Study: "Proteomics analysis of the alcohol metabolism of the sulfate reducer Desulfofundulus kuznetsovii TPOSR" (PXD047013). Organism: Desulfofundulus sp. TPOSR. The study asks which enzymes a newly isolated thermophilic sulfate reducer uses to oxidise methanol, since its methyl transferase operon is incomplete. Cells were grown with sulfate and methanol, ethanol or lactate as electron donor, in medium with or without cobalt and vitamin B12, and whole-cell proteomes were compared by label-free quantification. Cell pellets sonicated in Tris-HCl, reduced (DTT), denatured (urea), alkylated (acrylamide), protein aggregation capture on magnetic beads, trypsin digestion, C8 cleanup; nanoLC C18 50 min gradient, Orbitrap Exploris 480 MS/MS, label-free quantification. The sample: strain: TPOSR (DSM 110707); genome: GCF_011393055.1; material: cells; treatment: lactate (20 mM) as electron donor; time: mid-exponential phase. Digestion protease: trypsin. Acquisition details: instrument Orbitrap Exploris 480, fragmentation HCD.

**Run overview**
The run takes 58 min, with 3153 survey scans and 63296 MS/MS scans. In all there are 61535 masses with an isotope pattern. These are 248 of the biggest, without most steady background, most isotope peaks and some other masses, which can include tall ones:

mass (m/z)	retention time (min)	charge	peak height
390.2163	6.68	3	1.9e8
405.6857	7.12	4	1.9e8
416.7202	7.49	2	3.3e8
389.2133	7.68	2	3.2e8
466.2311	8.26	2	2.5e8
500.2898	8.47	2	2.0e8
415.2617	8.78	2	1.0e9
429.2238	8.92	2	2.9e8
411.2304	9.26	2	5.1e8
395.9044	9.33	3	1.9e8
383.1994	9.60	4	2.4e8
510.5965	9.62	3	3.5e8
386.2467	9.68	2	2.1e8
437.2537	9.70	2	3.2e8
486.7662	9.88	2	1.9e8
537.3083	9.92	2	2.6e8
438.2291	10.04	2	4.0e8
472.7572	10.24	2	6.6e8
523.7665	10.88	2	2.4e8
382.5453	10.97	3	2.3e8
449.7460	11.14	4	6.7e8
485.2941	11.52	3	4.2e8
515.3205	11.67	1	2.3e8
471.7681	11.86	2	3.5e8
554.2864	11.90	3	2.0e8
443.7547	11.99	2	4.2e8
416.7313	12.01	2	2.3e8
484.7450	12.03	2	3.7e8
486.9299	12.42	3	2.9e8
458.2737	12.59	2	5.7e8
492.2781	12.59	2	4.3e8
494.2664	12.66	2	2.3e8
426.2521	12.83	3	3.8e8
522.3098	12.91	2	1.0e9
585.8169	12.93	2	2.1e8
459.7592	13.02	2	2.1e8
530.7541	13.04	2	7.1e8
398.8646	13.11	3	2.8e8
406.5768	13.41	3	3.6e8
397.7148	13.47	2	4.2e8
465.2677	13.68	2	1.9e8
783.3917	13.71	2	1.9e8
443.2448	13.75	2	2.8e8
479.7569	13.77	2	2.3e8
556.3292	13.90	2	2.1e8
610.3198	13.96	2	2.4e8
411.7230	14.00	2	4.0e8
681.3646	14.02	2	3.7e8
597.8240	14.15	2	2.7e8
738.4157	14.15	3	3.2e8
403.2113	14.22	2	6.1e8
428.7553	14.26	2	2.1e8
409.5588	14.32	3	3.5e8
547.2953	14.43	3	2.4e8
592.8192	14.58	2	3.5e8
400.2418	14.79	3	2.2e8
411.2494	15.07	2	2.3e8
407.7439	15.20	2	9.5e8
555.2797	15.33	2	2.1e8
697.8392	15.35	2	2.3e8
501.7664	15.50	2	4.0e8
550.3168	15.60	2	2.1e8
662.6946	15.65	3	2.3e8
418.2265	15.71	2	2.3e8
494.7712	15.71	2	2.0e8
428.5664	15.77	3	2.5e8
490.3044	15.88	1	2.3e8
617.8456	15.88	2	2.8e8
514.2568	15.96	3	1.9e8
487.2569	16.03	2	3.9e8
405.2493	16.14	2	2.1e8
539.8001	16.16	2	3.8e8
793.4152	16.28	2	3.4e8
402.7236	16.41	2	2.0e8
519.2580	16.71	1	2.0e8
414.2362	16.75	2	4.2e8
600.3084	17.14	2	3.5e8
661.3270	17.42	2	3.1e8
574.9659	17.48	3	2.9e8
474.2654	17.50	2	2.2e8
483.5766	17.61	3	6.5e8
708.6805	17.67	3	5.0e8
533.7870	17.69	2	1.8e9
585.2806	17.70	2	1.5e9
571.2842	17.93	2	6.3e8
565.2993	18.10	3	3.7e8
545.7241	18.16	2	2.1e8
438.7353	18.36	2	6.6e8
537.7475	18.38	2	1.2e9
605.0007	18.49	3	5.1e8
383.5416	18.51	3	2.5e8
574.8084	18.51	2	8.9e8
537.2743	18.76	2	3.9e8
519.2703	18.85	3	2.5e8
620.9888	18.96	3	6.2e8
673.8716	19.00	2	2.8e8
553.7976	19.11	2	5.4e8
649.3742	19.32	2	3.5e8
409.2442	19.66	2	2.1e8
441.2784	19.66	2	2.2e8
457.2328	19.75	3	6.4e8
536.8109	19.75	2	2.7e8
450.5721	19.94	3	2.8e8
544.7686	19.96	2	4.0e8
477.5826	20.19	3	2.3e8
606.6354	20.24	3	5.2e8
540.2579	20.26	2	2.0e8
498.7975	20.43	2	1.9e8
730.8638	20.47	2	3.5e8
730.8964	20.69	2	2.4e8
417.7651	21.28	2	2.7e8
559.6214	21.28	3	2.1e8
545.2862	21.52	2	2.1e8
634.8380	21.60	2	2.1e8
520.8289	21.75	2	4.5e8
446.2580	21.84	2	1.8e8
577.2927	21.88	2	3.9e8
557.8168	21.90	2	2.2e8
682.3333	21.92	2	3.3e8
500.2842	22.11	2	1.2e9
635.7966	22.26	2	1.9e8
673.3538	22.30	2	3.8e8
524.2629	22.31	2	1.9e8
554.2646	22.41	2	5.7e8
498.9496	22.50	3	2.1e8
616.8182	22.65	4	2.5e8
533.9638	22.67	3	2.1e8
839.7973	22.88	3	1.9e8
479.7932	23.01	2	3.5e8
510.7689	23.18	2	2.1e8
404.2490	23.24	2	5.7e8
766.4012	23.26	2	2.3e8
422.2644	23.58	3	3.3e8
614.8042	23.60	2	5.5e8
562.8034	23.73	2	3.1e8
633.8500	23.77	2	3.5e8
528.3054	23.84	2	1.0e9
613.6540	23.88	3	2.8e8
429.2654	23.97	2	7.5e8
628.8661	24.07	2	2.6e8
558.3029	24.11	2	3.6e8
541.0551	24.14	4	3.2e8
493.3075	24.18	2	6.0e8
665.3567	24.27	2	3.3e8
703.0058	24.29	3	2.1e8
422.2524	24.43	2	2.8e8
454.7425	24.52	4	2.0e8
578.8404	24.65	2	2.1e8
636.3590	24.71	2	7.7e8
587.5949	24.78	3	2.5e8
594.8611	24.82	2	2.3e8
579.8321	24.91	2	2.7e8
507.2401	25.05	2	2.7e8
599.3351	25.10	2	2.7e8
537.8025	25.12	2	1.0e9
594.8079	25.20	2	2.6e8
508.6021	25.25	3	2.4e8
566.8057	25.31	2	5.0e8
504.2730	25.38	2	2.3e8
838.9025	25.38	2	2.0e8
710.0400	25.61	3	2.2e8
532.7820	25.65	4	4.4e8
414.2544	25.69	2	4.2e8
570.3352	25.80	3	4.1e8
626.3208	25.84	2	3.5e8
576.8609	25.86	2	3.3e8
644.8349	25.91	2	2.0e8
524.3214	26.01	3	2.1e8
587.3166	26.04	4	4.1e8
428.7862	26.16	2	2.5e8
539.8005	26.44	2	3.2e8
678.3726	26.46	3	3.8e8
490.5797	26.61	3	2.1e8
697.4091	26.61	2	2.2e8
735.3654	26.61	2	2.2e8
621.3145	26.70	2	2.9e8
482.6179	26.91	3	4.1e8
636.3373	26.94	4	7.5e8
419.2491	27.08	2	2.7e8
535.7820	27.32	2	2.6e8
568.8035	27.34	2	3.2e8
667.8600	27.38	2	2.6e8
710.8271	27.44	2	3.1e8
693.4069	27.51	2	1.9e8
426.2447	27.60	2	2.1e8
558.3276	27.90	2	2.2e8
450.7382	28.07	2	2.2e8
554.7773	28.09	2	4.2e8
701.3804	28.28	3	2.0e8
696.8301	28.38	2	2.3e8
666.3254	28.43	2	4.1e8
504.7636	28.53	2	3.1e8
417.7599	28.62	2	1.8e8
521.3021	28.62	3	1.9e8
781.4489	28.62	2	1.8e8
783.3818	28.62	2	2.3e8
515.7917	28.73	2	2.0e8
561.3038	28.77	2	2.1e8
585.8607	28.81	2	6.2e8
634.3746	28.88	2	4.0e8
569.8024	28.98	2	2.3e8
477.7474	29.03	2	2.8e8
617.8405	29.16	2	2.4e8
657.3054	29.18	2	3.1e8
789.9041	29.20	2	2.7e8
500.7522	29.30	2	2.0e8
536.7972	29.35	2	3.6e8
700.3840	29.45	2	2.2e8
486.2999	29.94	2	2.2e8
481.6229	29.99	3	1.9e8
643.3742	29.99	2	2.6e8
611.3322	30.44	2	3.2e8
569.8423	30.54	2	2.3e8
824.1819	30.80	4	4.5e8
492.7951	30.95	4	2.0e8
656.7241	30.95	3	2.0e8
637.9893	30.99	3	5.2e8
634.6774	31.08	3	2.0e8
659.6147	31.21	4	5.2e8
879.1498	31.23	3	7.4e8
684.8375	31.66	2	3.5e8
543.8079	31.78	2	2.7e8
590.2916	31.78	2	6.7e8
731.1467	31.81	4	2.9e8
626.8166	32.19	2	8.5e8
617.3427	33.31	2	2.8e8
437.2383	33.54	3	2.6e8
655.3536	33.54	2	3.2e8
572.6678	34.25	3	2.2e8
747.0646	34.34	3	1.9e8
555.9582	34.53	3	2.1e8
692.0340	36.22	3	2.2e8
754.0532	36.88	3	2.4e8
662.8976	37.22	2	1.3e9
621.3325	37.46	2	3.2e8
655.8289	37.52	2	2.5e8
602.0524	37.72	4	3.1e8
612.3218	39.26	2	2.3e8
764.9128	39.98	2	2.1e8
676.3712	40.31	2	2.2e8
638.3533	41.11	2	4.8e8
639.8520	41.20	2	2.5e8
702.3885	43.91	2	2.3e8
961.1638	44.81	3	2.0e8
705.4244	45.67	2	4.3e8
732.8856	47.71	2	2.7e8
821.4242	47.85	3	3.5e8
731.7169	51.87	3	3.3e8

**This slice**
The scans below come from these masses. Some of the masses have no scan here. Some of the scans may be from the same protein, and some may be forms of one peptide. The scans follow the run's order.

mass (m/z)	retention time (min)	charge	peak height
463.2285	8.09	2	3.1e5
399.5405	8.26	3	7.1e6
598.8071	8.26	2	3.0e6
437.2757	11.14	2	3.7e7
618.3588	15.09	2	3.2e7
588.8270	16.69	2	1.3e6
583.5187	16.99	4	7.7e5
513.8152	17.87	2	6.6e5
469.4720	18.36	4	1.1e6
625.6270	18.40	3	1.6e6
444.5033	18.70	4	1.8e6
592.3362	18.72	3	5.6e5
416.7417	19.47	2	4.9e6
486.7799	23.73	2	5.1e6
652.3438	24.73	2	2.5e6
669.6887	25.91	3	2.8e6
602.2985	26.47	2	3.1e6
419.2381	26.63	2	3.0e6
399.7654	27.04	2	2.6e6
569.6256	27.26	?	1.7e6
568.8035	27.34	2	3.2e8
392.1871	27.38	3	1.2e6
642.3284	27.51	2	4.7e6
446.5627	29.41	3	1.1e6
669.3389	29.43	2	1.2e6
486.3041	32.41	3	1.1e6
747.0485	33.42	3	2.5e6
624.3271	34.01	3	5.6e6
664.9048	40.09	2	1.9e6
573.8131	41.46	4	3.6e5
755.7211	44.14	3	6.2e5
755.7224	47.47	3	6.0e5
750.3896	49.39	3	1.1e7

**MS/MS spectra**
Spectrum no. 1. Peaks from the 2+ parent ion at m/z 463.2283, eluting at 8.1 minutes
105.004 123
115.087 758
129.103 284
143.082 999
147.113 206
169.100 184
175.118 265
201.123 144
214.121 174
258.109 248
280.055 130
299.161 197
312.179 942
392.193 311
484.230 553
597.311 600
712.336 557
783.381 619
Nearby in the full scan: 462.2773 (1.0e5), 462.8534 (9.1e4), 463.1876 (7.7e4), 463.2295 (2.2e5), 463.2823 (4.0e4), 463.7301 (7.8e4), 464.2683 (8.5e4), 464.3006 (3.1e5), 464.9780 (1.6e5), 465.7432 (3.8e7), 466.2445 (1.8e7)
Putative IDs:
- AAADLGDHR (0.99)
Source protein: Tetratricopeptide repeat protein (GFC01_03675, A0A6N7IN12, Desulfofundulus thermobenzoicus)
Identified fragments:
- 115.087: a2
- 143.082: b2
- 175.118: y1
- 214.121: b3
- 258.109: internal AAD
- 299.161: y5++
- 312.179: y2
- 392.193: y7++
- 484.230: y4
- 597.311: y5
- 712.336: y6
- 783.381: y7

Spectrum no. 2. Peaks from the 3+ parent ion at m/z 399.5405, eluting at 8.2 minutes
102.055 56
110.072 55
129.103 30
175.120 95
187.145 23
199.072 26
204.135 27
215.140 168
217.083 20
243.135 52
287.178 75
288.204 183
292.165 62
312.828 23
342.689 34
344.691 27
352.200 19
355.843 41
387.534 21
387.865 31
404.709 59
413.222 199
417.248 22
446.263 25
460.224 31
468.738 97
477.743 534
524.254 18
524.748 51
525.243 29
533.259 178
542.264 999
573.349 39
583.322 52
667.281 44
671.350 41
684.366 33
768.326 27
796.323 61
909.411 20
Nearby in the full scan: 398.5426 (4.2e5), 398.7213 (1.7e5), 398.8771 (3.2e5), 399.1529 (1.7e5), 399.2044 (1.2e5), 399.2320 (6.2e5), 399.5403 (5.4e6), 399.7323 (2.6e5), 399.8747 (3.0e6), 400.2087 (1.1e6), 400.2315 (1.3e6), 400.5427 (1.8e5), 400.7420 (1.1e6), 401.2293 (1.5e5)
Putative IDs:
- LEEHDREIR (0.99)
Source protein: Chromosome partition protein Smc (SAMN02745219_02459, A0A1M6IZG0, Desulfofundulus thermosubterraneus)
Identified fragments:
- 102.055: immonium E
- 110.072: immonium H
- 175.120: y1
- 215.140: a2
- 243.135: b2
- 287.178: y4++
- 288.204: y2
- 344.691: y5++
- 404.709: y6-NH3++
- 413.222: y6++
- 417.248: y3
- 468.738: y7-H2O++
- 477.743: y7++
- 533.259: y8-H2O++
- 542.264: y8++
- 573.349: y4
- 671.350: y5-NH3
- 909.411: b7
Further peaks fit a co-eluting peptide: LTHLEGK, 2+, precursor 399.23. Ions: y2 204.135, b3 352.200, y4 446.263, y5 583.322, y6 684.366

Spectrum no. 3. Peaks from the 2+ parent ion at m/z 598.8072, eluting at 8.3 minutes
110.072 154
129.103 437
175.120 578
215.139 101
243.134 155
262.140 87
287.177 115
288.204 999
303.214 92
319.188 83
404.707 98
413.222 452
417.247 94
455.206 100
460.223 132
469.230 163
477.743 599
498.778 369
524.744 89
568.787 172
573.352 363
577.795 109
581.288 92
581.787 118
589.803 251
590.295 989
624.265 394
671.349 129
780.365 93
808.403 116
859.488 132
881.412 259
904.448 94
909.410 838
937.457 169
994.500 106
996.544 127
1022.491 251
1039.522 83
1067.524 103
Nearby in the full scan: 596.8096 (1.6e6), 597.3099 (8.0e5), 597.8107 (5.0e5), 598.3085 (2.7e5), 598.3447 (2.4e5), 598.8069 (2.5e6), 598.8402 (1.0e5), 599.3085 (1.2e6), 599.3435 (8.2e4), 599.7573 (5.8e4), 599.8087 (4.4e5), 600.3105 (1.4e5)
Same neutral mass as scan 2, at another charge and at about the same time. The peaks in common include that scan's b7, y1, y2, y3, y4, y4++, y6++ and y7++.
Putative IDs:
- LEEHDREIR (0.99)
Source protein: Chromosome partition protein Smc (SAMN02745219_02459, A0A1M6IZG0, Desulfofundulus thermosubterraneus)
Identified fragments:
- 110.072: immonium H
- 175.120: y1
- 215.139: a2
- 243.134: b2
- 287.177: y4++
- 288.204: y2
- 404.707: y6-NH3++
- 413.222: y6++
- 417.247: y3
- 455.206: b7++
- 469.230: y7-NH3++
- 477.743: y7++
- 573.352: y4
- 589.803: precursor-H2O++
- 590.295: precursor-NH3++
- 624.265: b5
- 671.349: y5-NH3
- 780.365: b6
- 808.403: y6-NH3
- 881.412: a7
- 909.410: b7
- 937.457: y7-NH3
- 994.500: a8
- 1022.491: b8

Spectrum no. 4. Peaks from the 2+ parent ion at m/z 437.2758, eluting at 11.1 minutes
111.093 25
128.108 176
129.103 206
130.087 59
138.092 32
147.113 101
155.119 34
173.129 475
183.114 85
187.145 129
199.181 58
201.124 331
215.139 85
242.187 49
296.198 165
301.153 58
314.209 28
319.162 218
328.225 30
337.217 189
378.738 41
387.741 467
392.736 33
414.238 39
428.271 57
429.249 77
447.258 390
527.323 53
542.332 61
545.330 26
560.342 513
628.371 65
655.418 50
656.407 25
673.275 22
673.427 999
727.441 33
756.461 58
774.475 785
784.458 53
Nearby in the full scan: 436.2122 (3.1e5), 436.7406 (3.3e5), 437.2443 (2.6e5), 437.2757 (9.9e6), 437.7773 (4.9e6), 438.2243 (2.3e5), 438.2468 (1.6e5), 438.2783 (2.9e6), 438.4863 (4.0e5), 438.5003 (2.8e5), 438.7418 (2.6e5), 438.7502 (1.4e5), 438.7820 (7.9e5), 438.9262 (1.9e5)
Putative IDs:
- VTLIKGDK (0.99)
Source protein: Copper amine oxidase N-terminal domain-containing protein (SAMN02745219_02091, A0A1M6HRF6, Desulfofundulus thermosubterraneus)
Identified fragments:
- 129.103: y1-H2O
- 130.087: y1-NH3
- 147.113: y1
- 173.129: a2
- 183.114: b2-H2O
- 187.145: internal TL-CO
- 201.124: b2
- 215.139: internal TL
- 242.187: internal IK
- 296.198: b3-H2O
- 301.153: y3-H2O
- 314.209: b3
- 319.162: y3
- 328.225: internal TLI
- 337.217: y6++
- 378.738: y7-H2O++
- 387.741: y7++
- 414.238: internal IKGD
- 428.271: precursor-H2O++
- 429.249: y4-H2O
- 447.258: y4
- 542.332: y5-H2O
- 560.342: y5
- 655.418: y6-H2O
- 673.427: y6
- 727.441: b7
- 756.461: y7-H2O
- 774.475: y7

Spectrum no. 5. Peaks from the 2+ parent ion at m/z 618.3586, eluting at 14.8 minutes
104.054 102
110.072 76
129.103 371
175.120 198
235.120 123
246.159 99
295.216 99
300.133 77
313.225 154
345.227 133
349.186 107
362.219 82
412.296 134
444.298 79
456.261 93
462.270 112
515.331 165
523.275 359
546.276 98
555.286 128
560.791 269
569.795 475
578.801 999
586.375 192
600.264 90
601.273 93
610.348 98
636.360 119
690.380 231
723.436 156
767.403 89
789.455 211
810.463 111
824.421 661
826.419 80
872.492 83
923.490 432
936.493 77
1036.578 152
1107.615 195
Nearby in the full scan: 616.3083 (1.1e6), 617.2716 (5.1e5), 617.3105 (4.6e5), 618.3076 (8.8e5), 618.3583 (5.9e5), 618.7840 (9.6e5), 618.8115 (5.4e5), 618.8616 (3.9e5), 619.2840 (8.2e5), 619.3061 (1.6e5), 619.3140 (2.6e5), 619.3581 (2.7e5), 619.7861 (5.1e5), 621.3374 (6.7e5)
Putative IDs:
- KAIVGMLPHNR (0.99)
Source protein: Large ribosomal subunit protein uL13 (rplM, A0A1M6GB11, Desulfofundulus thermosubterraneus)
Identified fragments:
- 104.054: immonium M
- 110.072: immonium H
- 175.120: y1
- 295.216: b3-H2O
- 313.225: b3
- 412.296: b4
- 523.275: y4
- 636.360: y5
- 767.403: y6
- 824.421: y7
- 923.490: y8
- 1036.578: y9
- 1107.615: y10
Further peaks fit a co-eluting peptide: NGQM(+15.99)VEVISSR, 2+, precursor 618.31. Ions: b3 300.133, y3 349.186, y4 462.270, y6 690.380, y7 789.455, y8 936.493

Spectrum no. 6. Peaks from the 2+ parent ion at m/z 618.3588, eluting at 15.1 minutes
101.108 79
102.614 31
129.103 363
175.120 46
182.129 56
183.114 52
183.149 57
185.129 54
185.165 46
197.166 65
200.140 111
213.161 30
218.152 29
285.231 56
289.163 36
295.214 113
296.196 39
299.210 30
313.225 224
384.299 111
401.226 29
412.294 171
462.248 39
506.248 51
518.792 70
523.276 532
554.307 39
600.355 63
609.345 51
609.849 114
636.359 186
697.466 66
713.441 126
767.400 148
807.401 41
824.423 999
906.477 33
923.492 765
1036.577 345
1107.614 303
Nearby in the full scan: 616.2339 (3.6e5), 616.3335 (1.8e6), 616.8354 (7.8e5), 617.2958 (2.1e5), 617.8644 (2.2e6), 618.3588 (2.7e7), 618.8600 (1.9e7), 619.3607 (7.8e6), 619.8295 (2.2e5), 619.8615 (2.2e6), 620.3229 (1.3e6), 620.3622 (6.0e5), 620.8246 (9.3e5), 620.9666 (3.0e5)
The same precursor as scan 5 and at about the same time. Recurring here: that scan's y1, y4, y5, y6, y7, y8, y9 and y10.
Putative IDs:
- KAIVGMLPHNR (0.99)
Source protein: Large ribosomal subunit protein uL13 (rplM, A0A1M6GB11, Desulfofundulus thermosubterraneus)
Identified fragments:
- 101.108: a1
- 175.120: y1
- 182.129: b2-H2O
- 183.114: b2-NH3
- 185.129: internal AI
- 185.165: internal IV-CO
- 200.140: b2
- 213.161: internal IV
- 285.231: a3
- 289.163: y2
- 295.214: b3-H2O
- 296.196: b3-NH3
- 313.225: b3
- 384.299: a4
- 401.226: internal IVGM
- 412.294: b4
- 462.248: y8++
- 506.248: y4-NH3
- 518.792: y9++
- 523.276: y4
- 554.307: y10++
- 600.355: b6
- 609.849: precursor-NH3++
- 636.359: y5
- 713.441: b7
- 767.400: y6
- 807.401: y7-NH3
- 824.423: y7
- 923.492: y8
- 1036.577: y9
- 1107.614: y10

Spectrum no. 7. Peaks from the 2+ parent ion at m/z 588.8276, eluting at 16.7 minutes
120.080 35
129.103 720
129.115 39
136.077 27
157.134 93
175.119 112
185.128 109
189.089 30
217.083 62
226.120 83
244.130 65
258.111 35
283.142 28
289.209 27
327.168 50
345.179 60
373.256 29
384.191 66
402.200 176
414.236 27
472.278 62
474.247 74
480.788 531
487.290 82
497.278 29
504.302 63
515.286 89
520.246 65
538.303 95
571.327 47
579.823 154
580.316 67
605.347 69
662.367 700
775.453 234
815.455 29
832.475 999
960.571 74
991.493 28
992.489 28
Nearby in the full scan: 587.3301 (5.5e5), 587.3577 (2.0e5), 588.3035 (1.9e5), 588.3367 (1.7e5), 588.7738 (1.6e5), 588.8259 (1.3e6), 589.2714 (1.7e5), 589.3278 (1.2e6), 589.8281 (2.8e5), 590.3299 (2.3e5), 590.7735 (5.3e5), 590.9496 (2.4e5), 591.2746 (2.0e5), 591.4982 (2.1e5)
Putative IDs:
- TDKGIGTMVVR (0.99)
Source protein: Acetylglutamate kinase (argB, A0A1M6J1V5, Desulfofundulus thermosubterraneus)
Identified fragments:
- 129.115: immonium R
- 175.119: y1
- 189.089: a2
- 217.083: b2
- 244.130: internal DK
- 327.168: b3-H2O
- 345.179: b3
- 373.256: y3
- 384.191: b4-H2O
- 402.200: b4
- 414.236: internal DKGI
- 472.278: y9-NH3++
- 480.788: y9++
- 487.290: a5
- 497.278: b5-H2O
- 504.302: y4
- 515.286: b5
- 538.303: y10++
- 579.823: precursor-H2O++
- 580.316: precursor-NH3++
- 605.347: y5
- 662.367: y6
- 775.453: y7
- 815.455: y8-NH3
- 832.475: y8
- 960.571: y9

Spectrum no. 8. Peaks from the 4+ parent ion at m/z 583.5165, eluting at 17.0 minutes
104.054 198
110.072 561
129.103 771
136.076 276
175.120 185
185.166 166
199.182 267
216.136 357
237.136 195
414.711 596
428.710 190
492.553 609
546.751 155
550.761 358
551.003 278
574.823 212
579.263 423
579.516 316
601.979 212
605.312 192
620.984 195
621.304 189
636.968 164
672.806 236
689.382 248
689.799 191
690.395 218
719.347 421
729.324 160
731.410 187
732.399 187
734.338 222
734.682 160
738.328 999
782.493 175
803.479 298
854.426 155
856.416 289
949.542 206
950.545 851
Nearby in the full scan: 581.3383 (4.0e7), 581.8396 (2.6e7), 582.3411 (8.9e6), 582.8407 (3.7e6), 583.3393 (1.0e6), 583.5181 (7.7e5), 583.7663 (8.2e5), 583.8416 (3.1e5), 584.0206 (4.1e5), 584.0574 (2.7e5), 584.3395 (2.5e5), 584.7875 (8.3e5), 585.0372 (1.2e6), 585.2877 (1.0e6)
Putative IDs:
- VYRGENHPHQAQKPEVWSM + a calcium ion in place of two protons (+37.947 Da) (site open) (0.40)
- something unlisted (0.60)
Source protein: Large ribosomal subunit protein uL13 (rplM, A0A1M6GB11, Desulfofundulus thermosubterraneus), if the peptide is right
Identified fragments:
- 104.054: immonium M
- 110.072: immonium H
- 136.076: immonium Y
- 428.710: b7++
- 492.553: y12+++
- 579.263: precursor-NH3++++
- 579.516: precursor-NH3++++ iso1
- 605.312: b5
- 636.968: b16+++
- 689.799: y11++
- 719.347: b6
- 729.324: y12-H2O++
- 738.328: y12++
- 856.416: b7

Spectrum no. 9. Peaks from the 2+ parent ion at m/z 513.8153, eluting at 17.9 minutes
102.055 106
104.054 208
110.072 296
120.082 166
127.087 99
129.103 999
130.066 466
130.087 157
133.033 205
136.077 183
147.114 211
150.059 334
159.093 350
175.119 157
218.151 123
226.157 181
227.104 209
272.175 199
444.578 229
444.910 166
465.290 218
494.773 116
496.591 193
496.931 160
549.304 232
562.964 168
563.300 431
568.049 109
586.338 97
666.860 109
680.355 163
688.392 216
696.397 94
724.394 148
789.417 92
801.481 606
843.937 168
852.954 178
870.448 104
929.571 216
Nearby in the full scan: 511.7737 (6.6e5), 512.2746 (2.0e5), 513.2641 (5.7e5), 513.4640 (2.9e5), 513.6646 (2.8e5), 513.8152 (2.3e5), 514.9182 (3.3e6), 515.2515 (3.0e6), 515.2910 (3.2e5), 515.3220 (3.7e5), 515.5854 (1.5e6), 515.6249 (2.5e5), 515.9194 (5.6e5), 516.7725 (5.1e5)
Putative IDs:
- PKLEEVLAK (0.99)
Source protein: Methyl-accepting chemotaxis protein (SAMN02745219_01764, A0A1M6GK84, Desulfofundulus thermosubterraneus)
Identified fragments:
- 102.055: immonium E
- 129.103: y1-H2O
- 130.087: y1-NH3
- 147.114: y1
- 218.151: y2
- 226.157: b2
- 465.290: y8++
- 688.392: y6
- 696.397: b6
- 801.481: y7
- 929.571: y8

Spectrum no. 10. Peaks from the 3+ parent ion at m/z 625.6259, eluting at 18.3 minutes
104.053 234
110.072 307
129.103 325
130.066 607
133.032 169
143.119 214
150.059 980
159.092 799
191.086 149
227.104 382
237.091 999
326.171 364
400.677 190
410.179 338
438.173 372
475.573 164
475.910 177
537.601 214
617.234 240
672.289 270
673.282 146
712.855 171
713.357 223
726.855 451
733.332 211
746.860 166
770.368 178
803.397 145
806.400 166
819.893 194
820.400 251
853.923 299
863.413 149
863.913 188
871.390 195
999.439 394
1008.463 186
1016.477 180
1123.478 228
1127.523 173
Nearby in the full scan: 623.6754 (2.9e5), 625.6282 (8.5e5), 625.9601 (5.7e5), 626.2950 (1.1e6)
Putative IDs:
- GENHPHQAQKPEVWSM (0.99)
Source protein: Large ribosomal subunit protein uL13 (rplM, A0A1M6GB11, Desulfofundulus thermosubterraneus)
Identified fragments:
- 104.053: immonium M
- 110.072: immonium H
- 150.059: y1
- 159.092: immonium W
- 227.104: internal PE
- 237.091: y2
- 326.171: internal PEV
- 400.677: b7++
- 410.179: a4
- 438.173: b4
- 672.289: b6
- 726.855: b13++
- 819.893: b14++
- 820.400: b14++ iso1
- 863.413: b15++
- 863.913: b15++ iso1
- 871.390: b8
- 999.439: b9
- 1127.523: b10

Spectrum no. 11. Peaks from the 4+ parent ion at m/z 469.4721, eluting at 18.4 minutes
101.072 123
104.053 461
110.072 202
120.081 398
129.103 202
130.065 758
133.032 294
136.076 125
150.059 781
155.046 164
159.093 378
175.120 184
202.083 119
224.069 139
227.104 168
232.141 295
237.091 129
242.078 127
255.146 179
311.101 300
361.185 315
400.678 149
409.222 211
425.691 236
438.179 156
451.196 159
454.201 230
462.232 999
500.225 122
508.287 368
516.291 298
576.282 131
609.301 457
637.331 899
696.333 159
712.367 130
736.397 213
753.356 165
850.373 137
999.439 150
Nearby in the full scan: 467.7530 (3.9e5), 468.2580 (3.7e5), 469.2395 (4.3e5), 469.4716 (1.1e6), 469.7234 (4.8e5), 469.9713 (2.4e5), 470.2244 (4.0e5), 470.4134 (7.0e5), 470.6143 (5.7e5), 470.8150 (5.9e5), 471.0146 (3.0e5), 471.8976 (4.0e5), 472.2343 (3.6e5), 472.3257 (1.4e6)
Same neutral mass as scan 10, at another charge and at about the same time. Recurring here: that scan's b4, b7++, b9, y1 and y2.
Putative IDs:
- GENHPHQAQKPEVWSM (0.90)
Source protein: Large ribosomal subunit protein uL13 (rplM, A0A1M6GB11, Desulfofundulus thermosubterraneus)
Identified fragments:
- 101.072: immonium Q
- 104.053: immonium M
- 110.072: immonium H
- 150.059: y1
- 159.093: immonium W
- 237.091: y2
- 400.678: b7++
- 438.179: b4
- 500.225: b9++
- 999.439: b9

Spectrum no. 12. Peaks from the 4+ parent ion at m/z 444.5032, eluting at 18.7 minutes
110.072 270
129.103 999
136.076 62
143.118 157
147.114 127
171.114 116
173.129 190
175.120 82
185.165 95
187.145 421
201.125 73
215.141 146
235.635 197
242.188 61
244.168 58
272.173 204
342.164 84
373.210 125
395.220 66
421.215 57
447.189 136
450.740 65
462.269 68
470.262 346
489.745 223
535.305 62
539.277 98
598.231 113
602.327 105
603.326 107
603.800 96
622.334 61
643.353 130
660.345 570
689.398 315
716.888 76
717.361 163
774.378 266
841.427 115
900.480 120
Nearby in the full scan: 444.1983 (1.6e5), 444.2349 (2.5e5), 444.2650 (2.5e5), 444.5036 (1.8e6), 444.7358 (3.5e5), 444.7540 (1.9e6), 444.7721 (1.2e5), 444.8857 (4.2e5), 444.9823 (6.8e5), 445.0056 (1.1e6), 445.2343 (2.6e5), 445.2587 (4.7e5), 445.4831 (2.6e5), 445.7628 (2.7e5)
Putative IDs:
- LKTLLEVHYAHPPEK (0.99)
Source protein: C-di-GMP-binding flagellar brake protein YcgR, contains PilZNR and PilZ domains (SAMN02745219_01566, A0A1M6FVL4, Desulfofundulus thermosubterraneus)
Identified fragments:
- 110.072: immonium H
- 129.103: y1-H2O
- 136.076: immonium Y
- 147.114: y1
- 235.635: y4++
- 242.188: b2
- 373.210: y3
- 421.215: y7++
- 470.262: y4
- 489.745: y8++
- 539.277: y9++
- 603.800: y10++
- 660.345: y11++
- 716.888: y12++
- 841.427: y7

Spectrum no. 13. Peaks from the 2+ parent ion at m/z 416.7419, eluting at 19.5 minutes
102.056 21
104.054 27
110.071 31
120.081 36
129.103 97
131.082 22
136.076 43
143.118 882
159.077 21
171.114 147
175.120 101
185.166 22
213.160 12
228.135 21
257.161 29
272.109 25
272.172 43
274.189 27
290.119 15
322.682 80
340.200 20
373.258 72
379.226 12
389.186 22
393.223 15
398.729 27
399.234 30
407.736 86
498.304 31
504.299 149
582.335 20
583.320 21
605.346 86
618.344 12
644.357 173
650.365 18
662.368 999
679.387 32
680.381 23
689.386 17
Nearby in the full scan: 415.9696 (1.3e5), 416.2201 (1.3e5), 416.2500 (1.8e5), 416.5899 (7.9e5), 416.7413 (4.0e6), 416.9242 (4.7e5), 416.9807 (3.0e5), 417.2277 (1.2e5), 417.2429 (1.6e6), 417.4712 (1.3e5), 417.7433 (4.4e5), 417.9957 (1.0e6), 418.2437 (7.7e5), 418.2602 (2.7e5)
Compared with scan 7, the neutral mass is about 344.17 Da lighter. Recurring here: scan 7's y1, y3, y4, y5 and y6. Moved by the same mass: that scan's b5 to 171.114 (b2 here).
Putative IDs:
- GIGTMVVR (0.99)
Source protein: Acetylglutamate kinase (argB, A0A1M6J1V5, Desulfofundulus thermosubterraneus)
Identified fragments:
- 104.054: immonium M
- 131.082: internal GT-CO
- 143.118: a2
- 159.077: internal GT
- 171.114: b2
- 175.120: y1
- 228.135: b3
- 257.161: y2-NH3
- 272.109: internal GTM-H2O
- 274.189: y2
- 290.119: internal GTM
- 322.682: y6-H2O++
- 373.258: y3
- 379.226: y7-H2O++
- 389.186: internal GTMV
- 407.736: precursor-H2O++
- 504.299: y4
- 605.346: y5
- 644.357: y6-H2O
- 662.368: y6

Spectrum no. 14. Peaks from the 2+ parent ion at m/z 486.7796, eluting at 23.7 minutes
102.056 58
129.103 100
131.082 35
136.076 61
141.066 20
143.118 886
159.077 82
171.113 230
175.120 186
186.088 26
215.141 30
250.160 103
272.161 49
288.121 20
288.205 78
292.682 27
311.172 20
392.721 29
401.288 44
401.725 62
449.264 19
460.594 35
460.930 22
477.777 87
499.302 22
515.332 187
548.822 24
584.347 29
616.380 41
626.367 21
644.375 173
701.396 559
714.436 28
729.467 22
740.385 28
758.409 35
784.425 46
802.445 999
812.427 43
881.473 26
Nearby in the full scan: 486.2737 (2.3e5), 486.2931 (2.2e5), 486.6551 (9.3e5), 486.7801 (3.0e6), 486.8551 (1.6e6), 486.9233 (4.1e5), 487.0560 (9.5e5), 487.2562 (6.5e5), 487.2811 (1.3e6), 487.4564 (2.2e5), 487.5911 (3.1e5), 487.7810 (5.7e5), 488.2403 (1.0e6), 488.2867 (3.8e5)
Putative IDs: unidentified

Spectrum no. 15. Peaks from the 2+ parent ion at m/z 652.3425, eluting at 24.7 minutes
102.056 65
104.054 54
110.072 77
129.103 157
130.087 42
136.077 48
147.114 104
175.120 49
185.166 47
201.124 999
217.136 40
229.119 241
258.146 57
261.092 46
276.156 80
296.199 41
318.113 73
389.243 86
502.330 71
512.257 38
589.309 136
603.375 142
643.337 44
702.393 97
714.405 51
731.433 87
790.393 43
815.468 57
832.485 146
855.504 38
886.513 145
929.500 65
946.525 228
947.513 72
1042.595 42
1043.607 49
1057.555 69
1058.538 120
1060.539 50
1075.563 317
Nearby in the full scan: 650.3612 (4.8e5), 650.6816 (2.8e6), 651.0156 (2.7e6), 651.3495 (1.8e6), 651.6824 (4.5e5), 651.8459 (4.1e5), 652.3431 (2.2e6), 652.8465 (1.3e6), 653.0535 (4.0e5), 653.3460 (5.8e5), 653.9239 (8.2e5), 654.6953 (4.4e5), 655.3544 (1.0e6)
Putative IDs:
- DIENTQTLLEK (0.99)
Source protein: Methyl-accepting chemotaxis protein (SAMN02745219_01764, A0A1M6GK84, Desulfofundulus thermosubterraneus)
Identified fragments:
- 102.056: immonium E
- 129.103: y1-H2O
- 130.087: y1-NH3
- 147.114: y1
- 201.124: a2
- 229.119: b2
- 258.146: y2-H2O
- 276.156: y2
- 389.243: y3
- 502.330: y4
- 603.375: y5
- 643.337: precursor-H2O++
- 714.405: y6-NH3
- 731.433: y6
- 832.485: y7
- 929.500: y8-NH3
- 946.525: y8
- 1057.555: y9-H2O
- 1058.538: y9-NH3
- 1075.563: y9

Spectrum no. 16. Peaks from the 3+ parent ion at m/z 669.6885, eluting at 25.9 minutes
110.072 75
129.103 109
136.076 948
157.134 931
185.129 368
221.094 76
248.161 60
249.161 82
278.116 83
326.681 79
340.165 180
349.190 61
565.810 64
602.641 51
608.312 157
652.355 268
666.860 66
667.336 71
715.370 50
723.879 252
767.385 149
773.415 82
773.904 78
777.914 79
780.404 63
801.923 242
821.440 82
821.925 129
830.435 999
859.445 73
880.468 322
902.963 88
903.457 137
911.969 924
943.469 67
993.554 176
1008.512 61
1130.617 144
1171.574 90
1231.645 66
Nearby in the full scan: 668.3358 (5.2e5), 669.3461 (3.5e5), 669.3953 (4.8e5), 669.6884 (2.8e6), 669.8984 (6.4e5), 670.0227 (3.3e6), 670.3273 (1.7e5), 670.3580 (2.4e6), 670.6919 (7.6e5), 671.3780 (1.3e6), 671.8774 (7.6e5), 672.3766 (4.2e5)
Putative IDs:
- ALYGGVNTTHILDGRVPHS (0.99)
Source protein: Acetylglutamate kinase (argB, A0A1M6J1V5, Desulfofundulus thermosubterraneus)
Identified fragments:
- 110.072: immonium H
- 136.076: immonium Y
- 157.134: a2
- 185.129: b2
- 221.094: internal YG
- 278.116: internal YGG
- 326.681: y6++
- 340.165: y3
- 565.810: y10++
- 608.312: y17+++
- 652.355: y6
- 666.860: y12++
- 715.370: y13-NH3++
- 723.879: y13++
- 767.385: y7
- 773.415: y14++
- 801.923: y15++
- 821.440: y16-H2O++
- 821.925: y16-NH3++
- 830.435: y16++
- 859.445: b9-H2O
- 880.468: y8
- 902.963: y17-H2O++
- 903.457: y17-NH3++
- 911.969: y17++
- 993.554: y9
- 1130.617: y10
- 1231.645: y11

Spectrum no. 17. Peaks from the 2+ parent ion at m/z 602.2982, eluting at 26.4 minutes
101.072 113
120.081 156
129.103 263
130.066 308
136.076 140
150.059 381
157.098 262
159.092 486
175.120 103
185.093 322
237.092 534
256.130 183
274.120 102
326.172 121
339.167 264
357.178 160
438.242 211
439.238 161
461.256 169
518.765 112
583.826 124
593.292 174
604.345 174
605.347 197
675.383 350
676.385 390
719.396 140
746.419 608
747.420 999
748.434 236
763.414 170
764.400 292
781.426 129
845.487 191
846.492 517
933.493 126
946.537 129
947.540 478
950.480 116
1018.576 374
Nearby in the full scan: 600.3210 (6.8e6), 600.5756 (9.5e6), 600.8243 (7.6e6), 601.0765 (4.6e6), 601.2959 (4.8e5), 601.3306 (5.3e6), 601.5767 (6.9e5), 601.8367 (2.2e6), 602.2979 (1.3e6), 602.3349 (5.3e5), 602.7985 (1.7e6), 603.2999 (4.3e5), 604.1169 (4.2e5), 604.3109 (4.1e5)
Putative IDs:
- QAQKPEVWSM (0.75)
- something unlisted (0.25)
Source protein: Large ribosomal subunit protein uL13 (rplM, A0A1M6GB11, Desulfofundulus thermosubterraneus), if the peptide is right
Identified fragments:
- 101.072: a1
- 150.059: y1
- 159.092: immonium W
- 237.092: y2
- 326.172: internal PEV
- 438.242: b4-H2O
- 439.238: b4-NH3
- 518.765: b9-H2O++
- 593.292: precursor-H2O++
- 763.414: b7-H2O
- 764.400: b7-NH3
- 781.426: b7
- 950.480: b8-NH3

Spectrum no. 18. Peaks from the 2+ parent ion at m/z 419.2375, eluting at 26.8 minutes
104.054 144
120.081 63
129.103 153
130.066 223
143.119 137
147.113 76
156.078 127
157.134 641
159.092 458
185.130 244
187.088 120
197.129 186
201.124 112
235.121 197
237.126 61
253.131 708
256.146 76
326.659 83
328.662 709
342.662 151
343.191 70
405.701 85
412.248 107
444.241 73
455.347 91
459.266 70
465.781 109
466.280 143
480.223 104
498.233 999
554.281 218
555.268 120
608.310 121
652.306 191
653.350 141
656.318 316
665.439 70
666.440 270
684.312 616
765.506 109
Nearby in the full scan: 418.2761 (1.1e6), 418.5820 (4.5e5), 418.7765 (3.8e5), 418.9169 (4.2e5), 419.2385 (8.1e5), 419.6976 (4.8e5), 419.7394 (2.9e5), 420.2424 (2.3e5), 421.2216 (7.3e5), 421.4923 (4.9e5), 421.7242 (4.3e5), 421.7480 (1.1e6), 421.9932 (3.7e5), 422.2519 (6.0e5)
Putative IDs:
- AIVGMLPH (0.98)
Source protein: Large ribosomal subunit protein uL13 (rplM, A0A1M6GB11, Desulfofundulus thermosubterraneus)
Identified fragments:
- 104.054: immonium M
- 156.078: y1
- 157.134: a2
- 185.130: b2
- 235.121: y2-H2O
- 253.131: y2
- 554.281: y5
- 653.350: y6

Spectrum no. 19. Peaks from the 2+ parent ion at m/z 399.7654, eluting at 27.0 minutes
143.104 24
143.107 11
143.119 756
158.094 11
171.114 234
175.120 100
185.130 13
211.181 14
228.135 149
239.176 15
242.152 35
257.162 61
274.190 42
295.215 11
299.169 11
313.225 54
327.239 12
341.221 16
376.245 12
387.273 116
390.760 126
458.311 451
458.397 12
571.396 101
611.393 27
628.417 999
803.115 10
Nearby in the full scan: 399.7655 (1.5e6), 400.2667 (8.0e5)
Putative IDs:
- GLGLAIVR (0.99)
Source protein: histidine kinase (SAMN02745219_00273, A0A1M6B1D6, Desulfofundulus thermosubterraneus)
Identified fragments:
- 143.119: a2
- 158.094: y1-NH3
- 171.114: b2
- 175.120: y1
- 185.130: internal LA
- 228.135: b3
- 242.152: internal GLA
- 257.162: y2-NH3
- 274.190: y2
- 313.225: a4
- 341.221: b4
- 387.273: y3
- 390.760: precursor-H2O++
- 458.311: y4
- 571.396: y5
- 611.393: y6-NH3
- 628.417: y6

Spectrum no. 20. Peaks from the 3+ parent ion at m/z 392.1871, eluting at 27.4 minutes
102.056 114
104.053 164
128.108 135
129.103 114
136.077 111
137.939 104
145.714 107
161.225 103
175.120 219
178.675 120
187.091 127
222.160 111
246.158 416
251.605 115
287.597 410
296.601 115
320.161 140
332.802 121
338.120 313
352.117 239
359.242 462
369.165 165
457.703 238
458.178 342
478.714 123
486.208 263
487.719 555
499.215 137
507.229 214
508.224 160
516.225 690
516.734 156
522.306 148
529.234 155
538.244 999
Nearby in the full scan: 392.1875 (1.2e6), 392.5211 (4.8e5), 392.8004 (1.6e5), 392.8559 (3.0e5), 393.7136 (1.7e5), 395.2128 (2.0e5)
Putative IDs:
- VTGYDELLAR with a calcium ion in place of two protons (+37.947 Da) (unlocalised) (0.90)
Source protein: Large ribosomal subunit protein uL13 (rplM, A0A1M6GB11, Desulfofundulus thermosubterraneus)
Identified fragments:
- 136.077: immonium Y
- 175.120: y1
- 246.158: y2
- 320.161: y5++
- 359.242: y3
- 369.165: y6-NH3++
- 478.714: y8-H2O++
- 487.719: y8++
- 529.234: y9-H2O++
- 538.244: y9++

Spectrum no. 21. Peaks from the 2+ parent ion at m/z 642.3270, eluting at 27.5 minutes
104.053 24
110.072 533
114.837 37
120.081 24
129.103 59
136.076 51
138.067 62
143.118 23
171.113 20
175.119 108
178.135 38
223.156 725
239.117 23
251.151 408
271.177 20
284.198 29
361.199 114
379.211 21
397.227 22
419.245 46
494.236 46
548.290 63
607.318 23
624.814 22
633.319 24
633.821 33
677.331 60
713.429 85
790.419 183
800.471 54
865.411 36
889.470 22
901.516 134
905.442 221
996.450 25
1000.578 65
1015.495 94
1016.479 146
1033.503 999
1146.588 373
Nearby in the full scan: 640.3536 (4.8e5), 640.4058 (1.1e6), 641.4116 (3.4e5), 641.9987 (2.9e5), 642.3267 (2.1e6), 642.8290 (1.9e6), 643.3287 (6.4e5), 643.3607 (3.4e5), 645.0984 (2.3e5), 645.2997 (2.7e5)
Putative IDs:
- HIQDLEEMIR (0.99)
Source protein: histidine kinase (SAMN02745219_00273, A0A1M6B1D6, Desulfofundulus thermosubterraneus)
Identified fragments:
- 104.053: immonium M
- 110.072: immonium H
- 175.119: y1
- 223.156: a2
- 251.151: b2
- 271.177: y2-NH3
- 361.199: b3-H2O
- 379.211: b3
- 419.245: y3
- 494.236: b4
- 548.290: y4
- 607.318: b5
- 633.319: precursor-H2O++
- 633.821: precursor-H2O++ iso1
- 677.331: y5
- 790.419: y6
- 865.411: b7
- 905.442: y7
- 996.450: b8
- 1015.495: y8-H2O
- 1016.479: y8-NH3
- 1033.503: y8
- 1146.588: y9
Further peaks fit a co-eluting peptide: IGIVTSPTGAVLR, 2+, precursor 642.39. Ions: b2 171.113, b3 284.198, y7 713.429, y8 800.471, y9 901.516, y10 1000.578

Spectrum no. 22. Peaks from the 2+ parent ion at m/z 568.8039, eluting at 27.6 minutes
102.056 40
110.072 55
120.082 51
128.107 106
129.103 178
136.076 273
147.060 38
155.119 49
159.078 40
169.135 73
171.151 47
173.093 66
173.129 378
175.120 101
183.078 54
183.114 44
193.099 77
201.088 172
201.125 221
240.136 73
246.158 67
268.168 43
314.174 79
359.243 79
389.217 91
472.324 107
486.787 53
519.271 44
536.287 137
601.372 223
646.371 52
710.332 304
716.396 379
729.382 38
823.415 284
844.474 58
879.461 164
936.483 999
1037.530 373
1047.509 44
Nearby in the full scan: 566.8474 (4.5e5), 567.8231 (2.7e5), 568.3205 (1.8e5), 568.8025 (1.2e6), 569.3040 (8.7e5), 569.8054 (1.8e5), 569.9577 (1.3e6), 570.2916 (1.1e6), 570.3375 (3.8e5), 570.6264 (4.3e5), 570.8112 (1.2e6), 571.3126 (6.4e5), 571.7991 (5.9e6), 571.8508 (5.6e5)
Relative to scan 20, the neutral mass is about 37.95 Da lighter. Shared peaks include that scan's y1, y2 and y3. Shifted by that mass, divided by the ion's charge: that scan's y9++ to 519.271.
Putative IDs:
- VTGYDELLAR (0.99)
Source protein: Large ribosomal subunit protein uL13 (rplM, A0A1M6GB11, Desulfofundulus thermosubterraneus)
Identified fragments:
- 102.056: immonium E
- 136.076: immonium Y
- 159.078: internal TG
- 173.129: a2
- 175.120: y1
- 183.114: b2-H2O
- 201.125: b2
- 240.136: b3-H2O
- 246.158: y2
- 359.243: y3
- 472.324: y4
- 519.271: y9++
- 601.372: y5
- 716.396: y6
- 879.461: y7
- 936.483: y8
- 1037.530: y9

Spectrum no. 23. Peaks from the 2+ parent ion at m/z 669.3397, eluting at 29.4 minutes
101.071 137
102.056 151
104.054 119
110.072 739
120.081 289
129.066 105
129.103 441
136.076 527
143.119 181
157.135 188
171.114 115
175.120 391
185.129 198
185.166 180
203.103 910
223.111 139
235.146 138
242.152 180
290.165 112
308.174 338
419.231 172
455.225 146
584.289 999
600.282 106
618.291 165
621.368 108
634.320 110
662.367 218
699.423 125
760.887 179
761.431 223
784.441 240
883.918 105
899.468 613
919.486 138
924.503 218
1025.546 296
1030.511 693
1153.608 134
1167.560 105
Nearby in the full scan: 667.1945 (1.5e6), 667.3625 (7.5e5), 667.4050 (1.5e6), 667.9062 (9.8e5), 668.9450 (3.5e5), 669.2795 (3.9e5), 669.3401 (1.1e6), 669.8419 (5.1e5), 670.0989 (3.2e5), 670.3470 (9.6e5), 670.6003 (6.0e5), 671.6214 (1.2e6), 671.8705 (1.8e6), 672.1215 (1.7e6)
Putative IDs:
- AVHMDYFVSIR (0.99)
Source protein: Chromosome partition protein Smc (SAMN02745219_02459, A0A1M6IZG0, Desulfofundulus thermosubterraneus)
Identified fragments:
- 104.054: immonium M
- 110.072: immonium H
- 120.081: immonium F
- 136.076: immonium Y
- 143.119: a2
- 171.114: b2
- 175.120: y1
- 290.165: b3-H2O
- 308.174: b3
- 584.289: y9++
- 784.441: y6
- 899.468: y7
- 1030.511: y8
- 1167.560: y9

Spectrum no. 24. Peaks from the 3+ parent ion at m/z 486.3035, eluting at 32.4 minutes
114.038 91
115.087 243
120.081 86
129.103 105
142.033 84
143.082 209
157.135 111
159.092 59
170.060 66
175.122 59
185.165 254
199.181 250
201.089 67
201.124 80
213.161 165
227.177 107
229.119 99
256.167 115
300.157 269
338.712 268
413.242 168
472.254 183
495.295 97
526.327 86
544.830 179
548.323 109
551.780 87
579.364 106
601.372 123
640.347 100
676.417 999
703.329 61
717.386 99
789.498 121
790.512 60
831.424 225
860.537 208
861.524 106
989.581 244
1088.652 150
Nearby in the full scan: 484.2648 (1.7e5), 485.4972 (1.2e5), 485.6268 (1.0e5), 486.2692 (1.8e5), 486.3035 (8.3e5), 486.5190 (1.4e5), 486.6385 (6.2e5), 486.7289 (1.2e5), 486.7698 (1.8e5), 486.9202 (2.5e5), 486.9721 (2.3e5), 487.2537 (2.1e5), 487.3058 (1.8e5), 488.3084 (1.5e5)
Putative IDs:
- AAILVEALPYIRK (0.99)
Source protein: Acetylglutamate kinase (argB, A0A1M6J1V5, Desulfofundulus thermosubterraneus)
Identified fragments:
- 115.087: a2
- 129.103: y1-H2O
- 143.082: b2
- 185.165: internal LV-CO
- 199.181: internal IL-CO
- 201.089: internal EA
- 201.124: internal VE-CO
- 213.161: internal LV
- 227.177: internal IL
- 229.119: internal VE
- 256.167: b3
- 300.157: internal VEA
- 338.712: y5++
- 413.242: internal LVEA
- 495.295: y8++
- 544.830: y9++
- 579.364: y4
- 601.372: y10++
- 676.417: y5
- 789.498: y6
- 860.537: y7
- 989.581: y8
- 1088.652: y9

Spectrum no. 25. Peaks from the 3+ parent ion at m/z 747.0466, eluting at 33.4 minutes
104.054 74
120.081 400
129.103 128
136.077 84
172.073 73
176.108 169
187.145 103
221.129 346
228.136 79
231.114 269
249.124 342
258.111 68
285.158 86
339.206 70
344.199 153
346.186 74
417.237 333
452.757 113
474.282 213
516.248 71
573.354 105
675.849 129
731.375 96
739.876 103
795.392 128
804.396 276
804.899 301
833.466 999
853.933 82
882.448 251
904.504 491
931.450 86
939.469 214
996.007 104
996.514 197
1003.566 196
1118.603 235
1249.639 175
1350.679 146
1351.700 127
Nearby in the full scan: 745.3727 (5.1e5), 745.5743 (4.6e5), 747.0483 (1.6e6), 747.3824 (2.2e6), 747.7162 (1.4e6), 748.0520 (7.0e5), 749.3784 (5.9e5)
Putative IDs: none found

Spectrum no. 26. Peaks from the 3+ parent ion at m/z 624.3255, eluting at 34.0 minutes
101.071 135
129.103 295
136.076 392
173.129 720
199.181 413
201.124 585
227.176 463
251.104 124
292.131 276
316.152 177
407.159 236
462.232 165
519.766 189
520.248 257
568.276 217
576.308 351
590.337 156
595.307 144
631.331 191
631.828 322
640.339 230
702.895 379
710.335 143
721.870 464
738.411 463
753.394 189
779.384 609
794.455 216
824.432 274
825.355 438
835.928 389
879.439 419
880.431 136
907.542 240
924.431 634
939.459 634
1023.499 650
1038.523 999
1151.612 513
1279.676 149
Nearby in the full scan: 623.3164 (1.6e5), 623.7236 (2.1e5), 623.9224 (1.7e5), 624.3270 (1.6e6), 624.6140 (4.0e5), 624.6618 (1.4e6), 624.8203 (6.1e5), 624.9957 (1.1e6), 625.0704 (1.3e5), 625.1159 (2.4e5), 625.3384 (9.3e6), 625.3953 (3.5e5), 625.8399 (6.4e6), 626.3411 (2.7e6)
Putative IDs:
- LSLDYQIVDAYKEASR (0.99)
Source protein: Methyl-accepting chemotaxis protein (SAMN02745219_01764, A0A1M6GK84, Desulfofundulus thermosubterraneus)
Identified fragments:
- 101.071: immonium Q
- 136.076: immonium Y
- 173.129: a2
- 201.124: b2
- 292.131: internal YQ
- 316.152: internal SLD
- 407.159: internal DYQ
- 462.232: y4
- 519.766: y9++
- 576.308: y10++
- 631.331: y11-H2O++
- 631.828: y11-NH3++
- 640.339: y11++
- 721.870: y12++
- 753.394: y6
- 779.384: y13++
- 824.432: y7
- 835.928: y14++
- 879.439: y15++
- 939.459: y8
- 1038.523: y9
- 1151.612: y10
- 1279.676: y11

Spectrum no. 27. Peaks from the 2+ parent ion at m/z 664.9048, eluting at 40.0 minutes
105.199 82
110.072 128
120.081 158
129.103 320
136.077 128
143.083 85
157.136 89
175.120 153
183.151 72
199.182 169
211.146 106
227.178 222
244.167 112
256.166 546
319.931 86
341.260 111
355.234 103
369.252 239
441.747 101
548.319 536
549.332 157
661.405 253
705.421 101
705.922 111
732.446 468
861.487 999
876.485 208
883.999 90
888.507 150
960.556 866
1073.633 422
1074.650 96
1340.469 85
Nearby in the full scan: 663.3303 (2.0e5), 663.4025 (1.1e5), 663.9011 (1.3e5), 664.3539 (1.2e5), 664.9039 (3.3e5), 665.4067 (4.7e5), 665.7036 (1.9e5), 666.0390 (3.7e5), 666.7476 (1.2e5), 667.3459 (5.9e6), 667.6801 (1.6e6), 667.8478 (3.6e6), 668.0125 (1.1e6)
Relative to scan 24, the neutral mass is about 128.09 Da lighter. The peaks in common include that scan's b2 and b3. Moved by the same mass: scan 24's y5 to 548.319 (y4 here), y6 to 661.405 (y5 here), y7 to 732.446 (y6 here), y8 to 861.487 (y7 here), y9 to 960.556 (y8 here).
Putative IDs:
- AAILVEALPYIR (0.99)
Source protein: Acetylglutamate kinase (argB, A0A1M6J1V5, Desulfofundulus thermosubterraneus)
Identified fragments:
- 136.077: immonium Y
- 143.083: b2
- 175.120: y1
- 183.151: internal LP-CO
- 199.182: internal IL-CO
- 211.146: internal LP
- 227.178: internal IL
- 256.166: b3
- 369.252: b4
- 548.319: y4
- 661.405: y5
- 732.446: y6
- 861.487: y7
- 960.556: y8
- 1073.633: y9

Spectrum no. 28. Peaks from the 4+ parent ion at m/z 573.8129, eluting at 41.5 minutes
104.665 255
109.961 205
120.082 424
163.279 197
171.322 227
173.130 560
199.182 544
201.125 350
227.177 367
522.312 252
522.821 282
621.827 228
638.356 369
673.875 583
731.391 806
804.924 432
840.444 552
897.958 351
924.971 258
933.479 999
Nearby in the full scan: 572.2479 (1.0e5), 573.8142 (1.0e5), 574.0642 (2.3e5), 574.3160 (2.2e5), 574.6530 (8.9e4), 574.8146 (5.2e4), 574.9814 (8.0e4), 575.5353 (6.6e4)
Putative IDs:
- ILSIADAFDAMTGGRPYLKPR (0.90)
Source protein: HD domain-containing protein (GFC01_12350, A0A6N7ISJ7, Desulfofundulus thermobenzoicus)
Identified fragments:
- 120.082: immonium F
- 173.130: internal LS-CO
- 199.182: a2
- 201.125: internal LS
- 227.177: b2
- 522.312: y9++
- 638.356: y11++
- 673.875: y12++
- 731.391: y13++
- 804.924: y14++
- 840.444: y15++
- 897.958: y16++
- 924.971: y17-NH3++
- 933.479: y17++

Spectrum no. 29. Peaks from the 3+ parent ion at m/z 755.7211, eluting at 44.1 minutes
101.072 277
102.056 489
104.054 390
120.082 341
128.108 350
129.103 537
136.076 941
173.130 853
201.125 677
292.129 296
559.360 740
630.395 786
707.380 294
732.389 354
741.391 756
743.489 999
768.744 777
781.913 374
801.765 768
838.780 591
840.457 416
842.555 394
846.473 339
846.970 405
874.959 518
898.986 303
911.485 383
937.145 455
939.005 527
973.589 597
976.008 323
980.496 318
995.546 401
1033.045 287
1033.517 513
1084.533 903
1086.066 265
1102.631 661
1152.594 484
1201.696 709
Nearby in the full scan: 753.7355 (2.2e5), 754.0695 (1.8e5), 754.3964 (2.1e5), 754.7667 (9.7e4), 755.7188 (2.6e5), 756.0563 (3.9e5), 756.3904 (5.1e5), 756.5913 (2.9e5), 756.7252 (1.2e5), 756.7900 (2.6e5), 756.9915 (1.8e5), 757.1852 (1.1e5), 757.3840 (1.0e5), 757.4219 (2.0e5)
Putative IDs:
- VTDEETM(+15.99)EIVEMVLAGKLNK (0.90)
Source protein: Acetylglutamate kinase (argB, A0A1M6J1V5, Desulfofundulus thermosubterraneus)
Identified fragments:
- 102.056: immonium E
- 104.054: immonium M
- 129.103: y1-H2O
- 173.130: a2
- 201.125: b2
- 559.360: y5
- 630.395: y6
- 743.489: y7
- 842.555: y8
- 846.473: y15++
- 846.970: y15++ iso1
- 973.589: y9
- 1102.631: y10
- 1201.696: y11

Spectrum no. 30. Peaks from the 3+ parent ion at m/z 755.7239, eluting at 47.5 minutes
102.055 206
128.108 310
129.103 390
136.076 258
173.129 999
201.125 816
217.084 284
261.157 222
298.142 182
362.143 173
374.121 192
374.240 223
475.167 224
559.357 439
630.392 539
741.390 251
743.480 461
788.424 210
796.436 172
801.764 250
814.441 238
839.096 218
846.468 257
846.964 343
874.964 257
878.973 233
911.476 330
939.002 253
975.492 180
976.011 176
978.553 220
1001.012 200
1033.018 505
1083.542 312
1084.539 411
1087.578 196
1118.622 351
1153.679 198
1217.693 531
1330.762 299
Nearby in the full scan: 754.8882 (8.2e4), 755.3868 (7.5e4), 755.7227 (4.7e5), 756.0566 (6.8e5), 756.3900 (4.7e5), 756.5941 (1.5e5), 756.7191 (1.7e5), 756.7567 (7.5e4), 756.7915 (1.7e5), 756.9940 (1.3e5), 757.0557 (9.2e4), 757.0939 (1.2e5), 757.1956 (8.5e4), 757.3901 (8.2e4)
Same precursor as scan 29, but 3 min later. A modification may sit on another residue here, which would move the fragments between the two sites. The peaks in common include scan 29's b2, y5, y6, y7 and y15++.
Putative IDs:
- VTDEETMEIVEM(+15.99)VLAGKLNK (0.99)
Source protein: Acetylglutamate kinase (argB, A0A1M6J1V5, Desulfofundulus thermosubterraneus)
Identified fragments:
- 102.055: immonium E
- 129.103: y1-H2O
- 173.129: a2
- 201.125: b2
- 217.084: internal TD
- 261.157: y2
- 298.142: b3-H2O
- 374.121: internal DEE
- 374.240: y3
- 475.167: internal TDEE
- 559.357: y5
- 630.392: y6
- 743.480: y7
- 846.468: y15++
- 846.964: y15++ iso1
- 975.492: y17++
- 1001.012: y18-CH4SO++
- 1033.018: y18++
- 1083.542: y19++
- 1118.622: y10
- 1217.693: y11
- 1330.762: y12

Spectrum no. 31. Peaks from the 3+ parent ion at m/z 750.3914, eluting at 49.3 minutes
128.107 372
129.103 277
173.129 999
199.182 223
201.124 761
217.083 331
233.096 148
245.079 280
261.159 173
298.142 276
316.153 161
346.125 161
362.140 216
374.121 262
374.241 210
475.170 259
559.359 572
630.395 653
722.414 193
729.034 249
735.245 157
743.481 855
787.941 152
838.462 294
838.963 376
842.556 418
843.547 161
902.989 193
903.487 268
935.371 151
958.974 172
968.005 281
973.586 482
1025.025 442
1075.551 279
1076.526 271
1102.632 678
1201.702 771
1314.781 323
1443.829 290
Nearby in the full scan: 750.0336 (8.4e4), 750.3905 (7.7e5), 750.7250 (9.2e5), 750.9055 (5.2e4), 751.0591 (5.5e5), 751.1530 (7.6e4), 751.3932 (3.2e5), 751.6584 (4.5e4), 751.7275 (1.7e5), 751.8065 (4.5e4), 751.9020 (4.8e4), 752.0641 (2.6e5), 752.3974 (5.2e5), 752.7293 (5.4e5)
Compared with scan 29, this peptide measures about 15.99 Da lighter. Recurring here: scan 29's b2, y5, y6, y7, y8, y9, y10 and y11. Shifted by that mass, divided by the ion's charge: scan 29's y15++ to 838.462.
Putative IDs:
- VTDEETMEIVEMVLAGKLNK (0.99)
Source protein: Acetylglutamate kinase (argB, A0A1M6J1V5, Desulfofundulus thermosubterraneus)
Identified fragments:
- 129.103: y1-H2O
- 173.129: a2
- 201.124: b2
- 217.083: internal TD
- 233.096: internal TM
- 245.079: internal DE
- 261.159: y2
- 298.142: b3-H2O
- 316.153: b3
- 346.125: internal TDE
- 362.140: internal ETM
- 374.121: internal DEE
- 374.241: y3
- 475.170: internal TDEE
- 559.359: y5
- 630.395: y6
- 722.414: y13++
- 743.481: y7
- 787.941: y14++
- 838.462: y15++
- 838.963: y15++ iso1
- 842.556: y8
- 902.989: y16++
- 903.487: y16++ iso1
- 935.371: b8
- 973.586: y9
- 1025.025: y18++
- 1075.551: y19++
- 1102.632: y10
- 1201.702: y11
- 1314.781: y12
- 1443.829: y13

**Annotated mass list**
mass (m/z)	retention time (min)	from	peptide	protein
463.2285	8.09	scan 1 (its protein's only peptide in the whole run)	AAADLGDHR	Tetratricopeptide repeat protein (A0A6N7IN12) (rests on one peptide)
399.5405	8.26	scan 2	LEEHDREIR	Chromosome partition protein Smc (A0A1M6IZG0)
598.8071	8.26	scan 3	LEEHDREIR	Chromosome partition protein Smc (A0A1M6IZG0)
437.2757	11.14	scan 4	VTLIKGDK	Copper amine oxidase N-terminal domain-containing protein (A0A1M6HRF6)
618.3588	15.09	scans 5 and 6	KAIVGMLPHNR	rplM
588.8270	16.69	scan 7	TDKGIGTMVVR	argB
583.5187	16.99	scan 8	VYRGENHPHQAQKPEVWSM with a calcium ion in place of two protons (+37.947 Da) (unlocalised) (only a guess)	rplM, if the peptide is right
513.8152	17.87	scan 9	PKLEEVLAK	Methyl-accepting chemotaxis protein (A0A1M6GK84)
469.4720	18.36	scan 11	GENHPHQAQKPEVWSM	rplM
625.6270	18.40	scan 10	GENHPHQAQKPEVWSM	rplM
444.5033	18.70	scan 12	LKTLLEVHYAHPPEK	C-di-GMP-binding flagellar brake protein YcgR, contains PilZNR and PilZ domains (A0A1M6FVL4)
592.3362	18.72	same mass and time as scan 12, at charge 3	LKTLLEVHYAHPPEK	C-di-GMP-binding flagellar brake protein YcgR, contains PilZNR and PilZ domains (A0A1M6FVL4)
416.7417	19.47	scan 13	GIGTMVVR	argB
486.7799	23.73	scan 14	unknown	-
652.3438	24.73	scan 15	DIENTQTLLEK	Methyl-accepting chemotaxis protein (A0A1M6GK84)
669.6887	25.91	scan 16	ALYGGVNTTHILDGRVPHS	argB
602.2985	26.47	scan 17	QAQKPEVWSM (uncertain)	rplM, if the peptide is right
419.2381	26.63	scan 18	AIVGMLPH	rplM
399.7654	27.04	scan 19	GLGLAIVR	histidine kinase (A0A1M6B1D6)
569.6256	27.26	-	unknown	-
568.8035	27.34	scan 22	VTGYDELLAR	rplM
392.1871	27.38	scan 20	VTGYDELLAR plus a calcium ion in place of two protons (+37.947 Da), site not determined	rplM
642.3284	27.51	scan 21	HIQDLEEMIR	histidine kinase (A0A1M6B1D6)
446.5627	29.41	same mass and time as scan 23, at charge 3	AVHMDYFVSIR	Chromosome partition protein Smc (A0A1M6IZG0)
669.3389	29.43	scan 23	AVHMDYFVSIR	Chromosome partition protein Smc (A0A1M6IZG0)
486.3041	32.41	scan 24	AAILVEALPYIRK	argB
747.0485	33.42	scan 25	unknown	-
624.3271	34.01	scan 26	LSLDYQIVDAYKEASR	Methyl-accepting chemotaxis protein (A0A1M6GK84)
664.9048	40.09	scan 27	AAILVEALPYIR	argB
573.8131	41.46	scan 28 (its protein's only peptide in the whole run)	ILSIADAFDAMTGGRPYLKPR	HD domain-containing protein (A0A6N7ISJ7) (rests on one peptide)
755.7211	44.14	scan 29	VTDEETM(+15.99)EIVEMVLAGKLNK	argB
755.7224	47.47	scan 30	VTDEETMEIVEM(+15.99)VLAGKLNK	argB
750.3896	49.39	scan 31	VTDEETMEIVEMVLAGKLNK	argB

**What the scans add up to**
- Scans 2, 3 and 23: 2 peptides of Chromosome partition protein Smc (SAMN02745219_02459, A0A1M6IZG0, Desulfofundulus thermosubterraneus). These scans cover residues 204-214 and 238-246 of its 255 residues.
- Scans 5, 6, 10, 11, 18, 20 and 22: 4 peptides of Large ribosomal subunit protein uL13 (rplM, A0A1M6GB11, Desulfofundulus thermosubterraneus). These scans cover residues 87-96, 104-114 and 128-143 of its 143 residues. Scans 8 and 17 may belong here too.
- Scans 7, 13, 16, 24, 27, 29, 30 and 31: 6 peptides of Acetylglutamate kinase (argB, A0A1M6J1V5, Desulfofundulus thermosubterraneus). These scans cover residues 8-20, 87-106, 260-278 and 285-295 of its 295 residues.
- Scans 9, 15 and 26: 3 peptides of Methyl-accepting chemotaxis protein (SAMN02745219_01764, A0A1M6GK84, Desulfofundulus thermosubterraneus). These scans cover residues 48-63, 83-93 and 104-112 of its 519 residues.
- Scans 19 and 21: 2 peptides of histidine kinase (SAMN02745219_00273, A0A1M6B1D6, Desulfofundulus thermosubterraneus). These scans cover residues 78-87 and 244-251 of its 281 residues.